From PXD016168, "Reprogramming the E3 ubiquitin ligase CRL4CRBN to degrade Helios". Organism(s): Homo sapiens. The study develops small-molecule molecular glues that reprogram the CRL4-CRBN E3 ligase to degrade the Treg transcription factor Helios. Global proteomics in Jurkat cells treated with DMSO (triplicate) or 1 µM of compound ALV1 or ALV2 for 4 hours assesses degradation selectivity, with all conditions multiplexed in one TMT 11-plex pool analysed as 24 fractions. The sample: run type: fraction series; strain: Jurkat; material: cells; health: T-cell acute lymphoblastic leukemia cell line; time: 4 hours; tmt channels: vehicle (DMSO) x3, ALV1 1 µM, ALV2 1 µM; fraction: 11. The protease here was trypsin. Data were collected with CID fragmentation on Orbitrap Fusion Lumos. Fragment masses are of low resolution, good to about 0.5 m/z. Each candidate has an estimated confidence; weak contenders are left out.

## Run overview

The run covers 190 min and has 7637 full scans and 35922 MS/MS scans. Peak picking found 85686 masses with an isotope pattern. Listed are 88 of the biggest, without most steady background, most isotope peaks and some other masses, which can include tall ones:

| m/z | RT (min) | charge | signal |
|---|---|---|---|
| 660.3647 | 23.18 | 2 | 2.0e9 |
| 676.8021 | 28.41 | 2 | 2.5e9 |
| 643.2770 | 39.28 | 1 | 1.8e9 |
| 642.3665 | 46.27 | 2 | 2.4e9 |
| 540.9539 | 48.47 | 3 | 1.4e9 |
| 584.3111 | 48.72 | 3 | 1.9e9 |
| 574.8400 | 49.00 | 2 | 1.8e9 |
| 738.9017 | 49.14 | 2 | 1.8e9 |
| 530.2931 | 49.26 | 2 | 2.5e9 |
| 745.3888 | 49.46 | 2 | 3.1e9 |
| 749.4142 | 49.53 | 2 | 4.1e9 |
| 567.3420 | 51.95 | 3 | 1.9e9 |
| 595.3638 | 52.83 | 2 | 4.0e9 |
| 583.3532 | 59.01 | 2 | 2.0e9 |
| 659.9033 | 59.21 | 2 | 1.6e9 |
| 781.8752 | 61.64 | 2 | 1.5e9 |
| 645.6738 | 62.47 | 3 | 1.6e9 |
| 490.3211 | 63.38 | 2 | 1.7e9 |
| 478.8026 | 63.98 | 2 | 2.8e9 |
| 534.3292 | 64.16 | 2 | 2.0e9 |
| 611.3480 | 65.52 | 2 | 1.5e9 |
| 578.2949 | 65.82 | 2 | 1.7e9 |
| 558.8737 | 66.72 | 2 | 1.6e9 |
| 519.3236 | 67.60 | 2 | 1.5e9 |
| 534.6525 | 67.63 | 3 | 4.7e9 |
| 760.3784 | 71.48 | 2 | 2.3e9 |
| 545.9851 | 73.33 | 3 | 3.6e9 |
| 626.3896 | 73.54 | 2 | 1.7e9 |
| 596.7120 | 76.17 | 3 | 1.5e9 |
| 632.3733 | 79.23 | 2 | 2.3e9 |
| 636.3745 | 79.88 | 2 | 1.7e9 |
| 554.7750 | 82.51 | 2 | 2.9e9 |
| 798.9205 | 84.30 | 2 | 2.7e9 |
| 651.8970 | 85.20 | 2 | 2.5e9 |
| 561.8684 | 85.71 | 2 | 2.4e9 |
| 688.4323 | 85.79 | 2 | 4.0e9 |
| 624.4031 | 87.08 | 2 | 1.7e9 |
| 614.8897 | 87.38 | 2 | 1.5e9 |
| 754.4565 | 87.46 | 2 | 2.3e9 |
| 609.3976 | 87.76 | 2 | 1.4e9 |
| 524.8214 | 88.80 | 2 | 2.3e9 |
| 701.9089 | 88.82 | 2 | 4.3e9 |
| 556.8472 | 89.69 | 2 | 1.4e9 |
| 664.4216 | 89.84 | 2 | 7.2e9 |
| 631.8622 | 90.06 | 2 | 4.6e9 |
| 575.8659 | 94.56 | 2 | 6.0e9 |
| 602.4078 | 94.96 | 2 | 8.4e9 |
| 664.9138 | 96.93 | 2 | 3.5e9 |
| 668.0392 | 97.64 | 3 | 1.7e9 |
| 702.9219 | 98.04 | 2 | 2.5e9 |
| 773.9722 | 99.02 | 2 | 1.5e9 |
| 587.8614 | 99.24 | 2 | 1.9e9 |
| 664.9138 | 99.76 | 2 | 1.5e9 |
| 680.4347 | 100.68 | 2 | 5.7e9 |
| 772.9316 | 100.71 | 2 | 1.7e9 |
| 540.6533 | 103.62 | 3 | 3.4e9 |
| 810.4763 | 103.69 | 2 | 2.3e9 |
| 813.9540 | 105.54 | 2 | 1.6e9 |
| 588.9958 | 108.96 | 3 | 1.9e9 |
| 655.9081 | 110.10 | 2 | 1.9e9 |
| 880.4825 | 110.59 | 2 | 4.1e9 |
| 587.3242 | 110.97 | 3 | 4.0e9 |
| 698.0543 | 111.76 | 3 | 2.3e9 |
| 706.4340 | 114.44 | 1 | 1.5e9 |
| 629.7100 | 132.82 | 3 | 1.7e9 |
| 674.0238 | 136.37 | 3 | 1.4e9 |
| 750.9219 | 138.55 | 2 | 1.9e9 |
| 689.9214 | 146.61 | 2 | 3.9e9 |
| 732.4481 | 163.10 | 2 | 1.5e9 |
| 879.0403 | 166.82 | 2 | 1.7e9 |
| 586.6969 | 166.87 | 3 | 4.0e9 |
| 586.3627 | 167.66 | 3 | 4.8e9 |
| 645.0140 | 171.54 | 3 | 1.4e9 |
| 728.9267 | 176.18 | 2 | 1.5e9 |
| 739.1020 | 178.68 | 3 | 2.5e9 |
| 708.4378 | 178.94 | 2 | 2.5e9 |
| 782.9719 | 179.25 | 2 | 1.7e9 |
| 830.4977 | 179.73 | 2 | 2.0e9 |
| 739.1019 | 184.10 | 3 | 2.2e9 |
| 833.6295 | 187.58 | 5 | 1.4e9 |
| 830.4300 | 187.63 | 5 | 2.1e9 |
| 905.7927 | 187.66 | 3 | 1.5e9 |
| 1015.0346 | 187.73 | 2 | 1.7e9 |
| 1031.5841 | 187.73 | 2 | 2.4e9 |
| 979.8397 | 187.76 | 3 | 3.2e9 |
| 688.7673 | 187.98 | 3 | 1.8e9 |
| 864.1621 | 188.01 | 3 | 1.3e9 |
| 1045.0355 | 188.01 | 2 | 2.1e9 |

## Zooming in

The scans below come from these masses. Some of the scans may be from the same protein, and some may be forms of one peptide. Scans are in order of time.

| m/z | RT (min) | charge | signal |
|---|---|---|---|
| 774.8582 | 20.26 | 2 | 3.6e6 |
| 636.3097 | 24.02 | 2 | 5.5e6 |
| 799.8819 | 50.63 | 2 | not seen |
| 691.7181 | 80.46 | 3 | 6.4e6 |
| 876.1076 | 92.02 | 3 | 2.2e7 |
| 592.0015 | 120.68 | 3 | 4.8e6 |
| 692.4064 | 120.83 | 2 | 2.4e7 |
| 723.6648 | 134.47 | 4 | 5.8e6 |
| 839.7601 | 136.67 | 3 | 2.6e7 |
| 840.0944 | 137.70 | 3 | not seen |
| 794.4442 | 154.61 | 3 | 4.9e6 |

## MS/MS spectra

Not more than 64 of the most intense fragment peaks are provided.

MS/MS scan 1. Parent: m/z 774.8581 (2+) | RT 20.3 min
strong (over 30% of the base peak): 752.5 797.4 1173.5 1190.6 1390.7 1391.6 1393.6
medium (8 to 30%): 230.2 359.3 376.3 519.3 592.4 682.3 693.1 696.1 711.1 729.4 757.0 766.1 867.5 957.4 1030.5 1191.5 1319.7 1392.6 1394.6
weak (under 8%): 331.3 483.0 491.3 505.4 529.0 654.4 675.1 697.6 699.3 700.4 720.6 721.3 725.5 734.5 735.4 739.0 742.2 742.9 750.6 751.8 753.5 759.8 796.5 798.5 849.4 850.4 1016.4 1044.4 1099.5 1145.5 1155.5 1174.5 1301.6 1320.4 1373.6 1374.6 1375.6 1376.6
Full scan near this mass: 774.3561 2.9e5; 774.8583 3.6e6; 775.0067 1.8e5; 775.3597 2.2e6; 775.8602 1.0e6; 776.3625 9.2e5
Suggested sequence: (+229.16)-EC(+57.02)YDC(+57.02)SEK(+229.16)
Estimated confidence: secure, 99%
Protein: 1-phosphatidylinositol 3-phosphate 5-kinase (PIKFYVE, Q9Y2I7)
Peak identities: a1 at 331.3; b1 at 359.3; y1 at 376.3; a2 at 491.3; y2 at 505.4; b2 at 519.3; y3 at 592.4; a3 at 654.4; b3 at 682.3; y4-H2O at 734.5; y4-NH3 at 735.4; y4 at 752.5; y4 M+1 at 753.5; precursor-H2O++ at 766.1; b4 at 797.4; b4 M+1 at 798.5; y5-H2O at 849.4; y5 at 867.5; b5 at 957.4; a6 at 1016.4; y6 at 1030.5; b6 at 1044.4; a7 at 1145.5; b7-H2O at 1155.5; b7 at 1173.5; b7 M+1 at 1174.5; y7 at 1190.6; y7 M+1 at 1191.5

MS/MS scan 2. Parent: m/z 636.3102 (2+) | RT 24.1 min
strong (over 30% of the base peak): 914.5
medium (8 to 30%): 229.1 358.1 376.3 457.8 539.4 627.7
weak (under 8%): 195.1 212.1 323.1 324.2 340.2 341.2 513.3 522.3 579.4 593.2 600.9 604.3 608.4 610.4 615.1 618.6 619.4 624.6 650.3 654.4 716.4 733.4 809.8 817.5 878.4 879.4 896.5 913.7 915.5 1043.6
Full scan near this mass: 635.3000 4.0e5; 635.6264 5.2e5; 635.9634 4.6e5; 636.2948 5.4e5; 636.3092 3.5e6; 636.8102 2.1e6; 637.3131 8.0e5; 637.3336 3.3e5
Suggested sequence: NNEPYDYK(+229.16)
Estimated confidence: secure, 99%
Protein: Kynurenine--oxoglutarate transaminase 3 (KYAT3, Q6YP21)
Peak identities: b2-NH3 at 212.1; b2 at 229.1; b3-H2O at 340.2; b3-NH3 at 341.2; b3 at 358.1; y1 at 376.3; y5++ at 457.8; y2 at 539.4; y7++ at 579.4; precursor-H2O++ at 627.7; y3 at 654.4; b6-NH3 at 716.4; b6 at 733.4; y4 at 817.5; b7-H2O at 878.4; b7-NH3 at 879.4; y5 at 914.5; y5 M+1 at 915.5; y6 at 1043.6

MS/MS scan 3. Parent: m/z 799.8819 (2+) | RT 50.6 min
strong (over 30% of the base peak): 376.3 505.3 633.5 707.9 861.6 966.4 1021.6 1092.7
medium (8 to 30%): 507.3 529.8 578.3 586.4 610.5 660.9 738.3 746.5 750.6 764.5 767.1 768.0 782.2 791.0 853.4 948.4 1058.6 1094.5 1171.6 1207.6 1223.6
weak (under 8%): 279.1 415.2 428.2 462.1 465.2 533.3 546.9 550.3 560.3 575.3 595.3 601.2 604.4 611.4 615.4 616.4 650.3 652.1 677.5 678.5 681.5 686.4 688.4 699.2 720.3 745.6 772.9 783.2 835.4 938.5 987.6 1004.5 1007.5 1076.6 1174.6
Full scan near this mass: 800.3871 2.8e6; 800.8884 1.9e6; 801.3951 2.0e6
Suggested sequence: YDLDAC(+57.02)DIQEK(+229.16)
Estimated confidence: secure, 99%
Protein: Cyclin-G-associated kinase (GAK, O14976)
Peak identities: b2 at 279.1; y1 at 376.3; y2 at 505.3; b4 at 507.3; y7++ at 546.9; a5 at 550.3; b5-H2O at 560.3; b5 at 578.3; y8++ at 604.4; y3-H2O at 615.4; y3-NH3 at 616.4; y3 at 633.5; y9++ at 660.9; b6-H2O at 720.3; b6 at 738.3; y4 at 746.5; precursor-H2O++ at 791.0; b7-H2O at 835.4; b7 at 853.4; y5 at 861.6; a8 at 938.5; b8-H2O at 948.4; b8 at 966.4; y6-NH3 at 1004.5; y6 at 1021.6; b9-H2O at 1076.6; y7 at 1092.7; b9 at 1094.5; y8 at 1207.6; b10 at 1223.6

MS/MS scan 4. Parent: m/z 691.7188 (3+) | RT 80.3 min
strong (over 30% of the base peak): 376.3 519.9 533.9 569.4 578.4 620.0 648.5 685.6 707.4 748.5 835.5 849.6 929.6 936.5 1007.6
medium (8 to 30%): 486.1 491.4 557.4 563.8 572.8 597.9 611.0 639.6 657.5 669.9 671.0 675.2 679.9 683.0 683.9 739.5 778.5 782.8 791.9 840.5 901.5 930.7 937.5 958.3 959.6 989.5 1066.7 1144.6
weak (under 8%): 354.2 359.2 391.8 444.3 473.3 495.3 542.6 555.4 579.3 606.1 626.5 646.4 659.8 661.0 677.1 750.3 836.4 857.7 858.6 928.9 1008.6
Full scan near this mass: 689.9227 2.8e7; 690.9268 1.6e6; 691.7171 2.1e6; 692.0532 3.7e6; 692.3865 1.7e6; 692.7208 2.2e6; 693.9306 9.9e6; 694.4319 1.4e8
Suggested sequence: (+229.16)-TLLQPFHATGAESDK(+229.16)
Estimated confidence: secure, 99%
Protein: Ral GTPase-activating protein subunit alpha-1 (RALGAPA1, Q6GYQ0)
Peak identities: y4++ at 354.2; y1-NH3 at 359.2; y1 at 376.3; b2 at 444.3; y2-H2O at 473.3; y2 at 491.4; y8-H2O++ at 495.3; b7++ at 533.9; b3 at 557.4; y9-H2O++ at 563.8; b8++ at 569.4; y9++ at 572.8; y3 at 578.4; y3 M+1 at 579.3; b9-H2O++ at 611.0; b9++ at 620.0; b10-H2O++ at 639.6; y10++ at 646.4; b10++ at 648.5; a4 at 657.5; b11-H2O++ at 675.2; b11++ at 683.9; y4 at 707.4; b12-H2O++ at 739.5; b12++ at 748.5; y5 at 778.5; b13++ at 791.9; y6 at 835.5; y6 M+1 at 836.4; b14-H2O++ at 840.5; b14++ at 849.6; b6 at 929.6; b6 M+1 at 930.7; y7 at 936.5; y7 M+1 at 937.5; y8 at 1007.6; y8 M+1 at 1008.6; b7 at 1066.7; y9 at 1144.6

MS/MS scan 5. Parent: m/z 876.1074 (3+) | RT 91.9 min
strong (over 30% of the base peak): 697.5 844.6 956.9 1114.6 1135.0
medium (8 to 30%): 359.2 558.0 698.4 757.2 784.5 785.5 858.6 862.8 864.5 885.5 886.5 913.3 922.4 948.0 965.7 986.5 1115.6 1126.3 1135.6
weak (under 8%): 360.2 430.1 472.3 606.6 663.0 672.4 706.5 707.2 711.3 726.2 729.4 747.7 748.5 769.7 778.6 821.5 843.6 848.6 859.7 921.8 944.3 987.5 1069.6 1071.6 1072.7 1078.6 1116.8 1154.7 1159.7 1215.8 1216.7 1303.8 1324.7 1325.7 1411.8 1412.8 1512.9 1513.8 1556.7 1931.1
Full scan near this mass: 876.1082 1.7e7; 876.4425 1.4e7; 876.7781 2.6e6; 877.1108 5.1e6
Suggested sequence: (+229.16)-AEGGQGEQQPLSGSWTSPQLPSR
Estimated confidence: secure, 99%
Protein: 1-phosphatidylinositol 3-phosphate 5-kinase (PIKFYVE, Q9Y2I7)
Peak identities: y3 at 359.2; y3 M+1 at 360.2; y4 at 472.3; b9++ at 558.0; b11++ at 663.0; b5 at 672.4; y6 at 697.5; y6 M+1 at 698.4; b12++ at 706.5; b6 at 729.4; y14++ at 757.2; b14-H2O++ at 769.7; b14++ at 778.6; y7 at 784.5; y7 M+1 at 785.5; b7 at 858.6; b7 M+1 at 859.7; b15-H2O++ or b15-NH3++ at 862.8; y8 at 885.5; y8 M+1 at 886.5; b16-H2O++ at 913.3; b16++ at 922.4; b17-H2O++ at 956.9; b17++ at 965.7; b8 at 986.5; b8 M+1 at 987.5; y9 at 1071.6; b9 at 1114.6; b9 M+1 at 1115.6; b20++ at 1135.0; y22-H2O++ at 1154.7; y11 at 1215.8; y11 M+1 at 1216.7; b11 at 1324.7; b11 M+1 at 1325.7; b12 at 1411.8; b12 M+1 at 1412.8; y14 at 1512.9

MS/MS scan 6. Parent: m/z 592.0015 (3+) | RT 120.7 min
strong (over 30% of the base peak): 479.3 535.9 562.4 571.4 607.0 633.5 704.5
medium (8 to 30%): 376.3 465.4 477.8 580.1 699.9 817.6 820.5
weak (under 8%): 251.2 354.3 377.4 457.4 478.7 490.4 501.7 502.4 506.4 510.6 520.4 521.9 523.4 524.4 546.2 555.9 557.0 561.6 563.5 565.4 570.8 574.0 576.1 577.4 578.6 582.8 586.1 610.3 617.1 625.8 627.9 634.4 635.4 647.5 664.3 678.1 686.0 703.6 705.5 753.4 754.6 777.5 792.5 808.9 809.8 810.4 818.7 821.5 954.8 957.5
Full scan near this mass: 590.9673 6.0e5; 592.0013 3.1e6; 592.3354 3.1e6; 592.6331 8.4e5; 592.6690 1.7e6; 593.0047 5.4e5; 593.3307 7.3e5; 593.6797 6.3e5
Suggested sequence: (+229.16)-GC(+57.02)YPLHLAAWK(+229.16)
Estimated confidence: secure, 99%
Protein: Ankyrin repeat and SAM domain-containing protein 1A (ANKS1A, Q92625)
Peak identities: y1 at 376.3; y1 M+1 at 377.4; y6++ at 477.8; b6++ at 479.3; b7++ at 535.9; y2 at 562.4; y2 M+1 at 563.5; b8++ at 571.4; y8++ at 582.8; b9++ at 607.0; b3 at 610.3; y3 at 633.5; y3 M+1 at 634.4; b10++ at 699.9; y4 at 704.5; y4 M+1 at 705.5; y5 at 817.6; y5 M+1 at 818.7; b5 at 820.5; b5 M+1 at 821.5; b6 at 957.5

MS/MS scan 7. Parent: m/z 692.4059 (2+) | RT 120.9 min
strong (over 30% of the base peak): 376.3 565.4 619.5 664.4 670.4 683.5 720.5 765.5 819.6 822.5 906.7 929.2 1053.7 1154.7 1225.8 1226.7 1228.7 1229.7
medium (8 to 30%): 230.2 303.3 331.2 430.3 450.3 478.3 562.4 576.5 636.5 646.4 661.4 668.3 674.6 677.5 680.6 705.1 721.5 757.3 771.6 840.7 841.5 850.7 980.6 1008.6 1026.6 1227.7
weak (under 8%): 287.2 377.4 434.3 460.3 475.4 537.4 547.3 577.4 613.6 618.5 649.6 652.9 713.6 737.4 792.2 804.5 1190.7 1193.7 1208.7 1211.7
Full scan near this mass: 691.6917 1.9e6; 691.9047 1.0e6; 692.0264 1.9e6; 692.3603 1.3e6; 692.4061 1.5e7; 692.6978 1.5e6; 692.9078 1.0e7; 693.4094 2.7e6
Suggested sequence: (+229.16)-TFSVTGWK(+229.16)
Estimated confidence: secure, 99%
Protein: Kynurenine--oxoglutarate transaminase 3 (KYAT3, Q6YP21)
Peak identities: a1 at 303.3; b1 at 331.2; y1 at 376.3; y1 M+1 at 377.4; a2 at 450.3; b2-H2O at 460.3; b2 at 478.3; a3 at 537.4; b3-H2O at 547.3; y2 at 562.4; b3 at 565.4; y3 at 619.5; a4 at 636.5; b4-H2O at 646.4; b4 at 664.4; precursor-H2O++ at 683.5; y4 at 720.5; y4 M+1 at 721.5; a5 at 737.4; b5 at 765.5; b6-H2O at 804.5; y5 at 819.6; b6 at 822.5; y6 at 906.7; a7 at 980.6; b7 at 1008.6; y7 at 1053.7

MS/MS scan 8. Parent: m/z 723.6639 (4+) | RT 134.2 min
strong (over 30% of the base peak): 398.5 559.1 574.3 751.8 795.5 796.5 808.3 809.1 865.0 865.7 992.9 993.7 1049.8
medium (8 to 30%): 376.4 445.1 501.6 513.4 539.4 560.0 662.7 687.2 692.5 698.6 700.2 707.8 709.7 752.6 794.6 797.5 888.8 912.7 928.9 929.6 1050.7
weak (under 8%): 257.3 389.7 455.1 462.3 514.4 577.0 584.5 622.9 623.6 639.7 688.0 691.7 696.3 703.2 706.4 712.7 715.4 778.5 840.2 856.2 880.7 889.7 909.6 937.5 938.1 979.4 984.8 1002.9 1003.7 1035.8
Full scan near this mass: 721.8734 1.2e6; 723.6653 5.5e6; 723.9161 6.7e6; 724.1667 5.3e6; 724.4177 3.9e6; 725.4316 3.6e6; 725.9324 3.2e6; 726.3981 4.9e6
Suggested sequence: (+229.16)-K(+229.16)WDLDQQELIQQIPNAHK(+229.16)
Estimated confidence: secure, 99%
Protein: Kinesin-like protein KIF21B (KIF21B, O75037)
Peak identities: y2++ at 257.3; y1 at 376.4; y5++ at 398.5; b3++ at 445.1; y6++ at 455.1; b4++ or y11-H2O+++ at 501.6; y2 at 513.4; y2 M+1 at 514.4; b5++ at 559.1; y3 at 584.5; b6++ at 622.9; y9++ at 639.7; y4 at 698.6; y5-NH3 at 778.5; y5 at 795.5; b9++ at 808.3; b10++ at 865.0; y13++ at 888.8; b11++ at 928.9; b12++ at 992.9; y15++ at 1002.9

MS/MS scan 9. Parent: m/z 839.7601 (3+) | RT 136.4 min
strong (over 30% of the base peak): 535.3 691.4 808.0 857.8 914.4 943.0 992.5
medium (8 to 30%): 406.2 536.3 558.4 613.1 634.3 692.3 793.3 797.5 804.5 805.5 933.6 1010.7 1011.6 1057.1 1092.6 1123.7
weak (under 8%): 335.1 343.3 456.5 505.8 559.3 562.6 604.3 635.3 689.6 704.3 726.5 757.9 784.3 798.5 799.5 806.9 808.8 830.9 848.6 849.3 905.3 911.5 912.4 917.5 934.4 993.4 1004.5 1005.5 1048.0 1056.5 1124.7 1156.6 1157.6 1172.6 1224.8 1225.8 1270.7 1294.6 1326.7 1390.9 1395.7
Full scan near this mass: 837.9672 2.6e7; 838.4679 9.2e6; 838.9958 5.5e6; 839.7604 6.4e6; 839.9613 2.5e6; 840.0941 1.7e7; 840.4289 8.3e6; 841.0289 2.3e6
Suggested sequence: (+229.16)-LSQPAAGGVLTC(+57.02)EAELGVEAC(+57.02)R
Estimated confidence: secure, 99%
Protein: Mitotic checkpoint serine/threonine-protein kinase BUB1 (BUB1, O43683)
Peak identities: y2 at 335.1; b1 at 343.3; y3 at 406.2; y4 at 535.3; y4 M+1 at 536.3; b3 at 558.4; b3 M+1 at 559.3; b11++ at 613.1; y5 at 634.3; y6 at 691.4; y6 M+1 at 692.3; b5 at 726.5; b14++ at 793.3; b6 at 797.5; b6 M+1 at 798.5; y7 at 804.5; y7 M+1 at 805.5; b15-H2O++ at 848.6; b15++ at 857.8; b8 at 911.5; b8 M+1 at 912.4; b16++ at 914.4; y8 or b17-H2O++ at 933.6; b17++ at 943.0; b18++ at 992.5; y9 at 1004.5; y9 M+1 at 1005.5; b9 at 1010.7; b9 M+1 at 1011.6; b19++ at 1056.5; b10 at 1123.7; b10 M+1 at 1124.7; b11 at 1224.8; b11 M+1 at 1225.8

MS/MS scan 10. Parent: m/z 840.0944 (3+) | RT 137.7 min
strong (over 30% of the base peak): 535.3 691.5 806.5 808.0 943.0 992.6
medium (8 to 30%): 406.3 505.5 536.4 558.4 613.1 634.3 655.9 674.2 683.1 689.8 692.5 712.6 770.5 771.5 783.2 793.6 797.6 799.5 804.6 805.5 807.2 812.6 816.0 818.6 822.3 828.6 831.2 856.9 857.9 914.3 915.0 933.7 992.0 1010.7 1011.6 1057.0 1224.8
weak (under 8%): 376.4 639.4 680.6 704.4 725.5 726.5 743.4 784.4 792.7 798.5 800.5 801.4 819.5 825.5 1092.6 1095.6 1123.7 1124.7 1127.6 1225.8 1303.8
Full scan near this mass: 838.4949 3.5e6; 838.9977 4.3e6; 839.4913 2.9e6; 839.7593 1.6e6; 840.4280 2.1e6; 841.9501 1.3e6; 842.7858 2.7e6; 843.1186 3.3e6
Suggested sequence: (+229.16)-LSQPAAGGVLTC(+57.02)EAELGVEAC(+57.02)R picked at isotope +1
Estimated confidence: secure, 99%
Protein: Mitotic checkpoint serine/threonine-protein kinase BUB1 (BUB1, O43683)
Peak identities: y3 at 406.3; y4 at 535.3; y4 M+1 at 536.4; b3 at 558.4; b11++ at 613.1; y5 at 634.3; y6 at 691.5; y6 M+1 at 692.5; b5 at 726.5; b6 at 797.6; b16++ at 914.3; b17-H2O++ or y8 at 933.7; b17++ at 943.0; b18++ at 992.0; b9 at 1010.7; b9 M+1 at 1011.6; b19++ at 1057.0; b10 at 1123.7; b11 at 1224.8; b11 M+1 at 1225.8

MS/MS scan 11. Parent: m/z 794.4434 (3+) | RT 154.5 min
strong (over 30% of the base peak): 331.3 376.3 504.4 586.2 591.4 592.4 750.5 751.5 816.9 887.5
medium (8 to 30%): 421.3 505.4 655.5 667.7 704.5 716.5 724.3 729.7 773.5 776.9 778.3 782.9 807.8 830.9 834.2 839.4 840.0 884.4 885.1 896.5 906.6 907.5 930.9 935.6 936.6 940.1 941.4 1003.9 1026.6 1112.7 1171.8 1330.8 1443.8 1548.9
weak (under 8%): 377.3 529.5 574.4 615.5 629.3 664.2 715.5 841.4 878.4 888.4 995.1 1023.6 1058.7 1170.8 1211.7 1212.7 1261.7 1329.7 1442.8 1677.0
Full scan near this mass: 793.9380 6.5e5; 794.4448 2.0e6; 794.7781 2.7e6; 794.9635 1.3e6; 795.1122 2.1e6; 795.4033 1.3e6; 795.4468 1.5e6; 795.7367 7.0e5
Suggested sequence: (+229.16)-TPPPQPPLISSMDSISQK(+229.16)
Estimated confidence: probable, 90%
Protein: Ankyrin repeat and SAM domain-containing protein 1A (ANKS1A, Q92625)
Peak identities: b1 at 331.3; y1 at 376.3; y1 M+1 at 377.3; y2 at 504.4; y2 M+1 at 505.4; b8++ at 529.5; y3-NH3 at 574.4; b9++ at 586.2; y3 at 591.4; y3 M+1 at 592.4; b10++ at 629.3; y4 at 704.5; b12-H2O++ at 729.7; b5 at 750.5; b5 M+1 at 751.5; y5-H2O at 773.5; y13++ at 816.9; b14++ at 839.4; y6 at 906.6; y6 M+1 at 907.5; b17++ at 1003.9; b9 at 1170.8; y9 at 1211.7

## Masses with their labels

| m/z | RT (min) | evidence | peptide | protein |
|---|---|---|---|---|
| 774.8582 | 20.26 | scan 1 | (+229.16)-EC(+57.02)YDC(+57.02)SEK(+229.16) | PIKFYVE |
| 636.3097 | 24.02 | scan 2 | NNEPYDYK(+229.16) | KYAT3 |
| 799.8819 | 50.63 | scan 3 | YDLDAC(+57.02)DIQEK(+229.16) | GAK |
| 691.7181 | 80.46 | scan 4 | (+229.16)-TLLQPFHATGAESDK(+229.16) | RALGAPA1 |
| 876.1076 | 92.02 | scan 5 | (+229.16)-AEGGQGEQQPLSGSWTSPQLPSR | PIKFYVE |
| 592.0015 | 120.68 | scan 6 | (+229.16)-GC(+57.02)YPLHLAAWK(+229.16) | ANKS1A |
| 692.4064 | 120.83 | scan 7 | (+229.16)-TFSVTGWK(+229.16) | KYAT3 |
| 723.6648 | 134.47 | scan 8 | (+229.16)-K(+229.16)WDLDQQELIQQIPNAHK(+229.16) | KIF21B |
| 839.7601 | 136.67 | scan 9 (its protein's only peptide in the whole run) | (+229.16)-LSQPAAGGVLTC(+57.02)EAELGVEAC(+57.02)R | BUB1 (rests on one peptide) |
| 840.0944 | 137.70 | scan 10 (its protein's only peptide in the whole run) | (+229.16)-LSQPAAGGVLTC(+57.02)EAELGVEAC(+57.02)R picked at isotope +1 | BUB1 (rests on one peptide) |
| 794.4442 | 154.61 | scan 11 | (+229.16)-TPPPQPPLISSMDSISQK(+229.16) | ANKS1A |

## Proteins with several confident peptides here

- Scans 1 and 5: 2 peptides of 1-phosphatidylinositol 3-phosphate 5-kinase (PIKFYVE, Q9Y2I7). These scans cover residues 60-82 and 163-170 of its 2098 residues.
- Scans 2 and 7: 2 peptides of Kynurenine--oxoglutarate transaminase 3 (KYAT3, Q6YP21). These scans cover residues 281-288 and 389-396 of its 454 residues.
- Scans 6 and 11: 2 peptides of Ankyrin repeat and SAM domain-containing protein 1A (ANKS1A, Q92625). These scans cover residues 113-123 and 318-335 of its 1134 residues.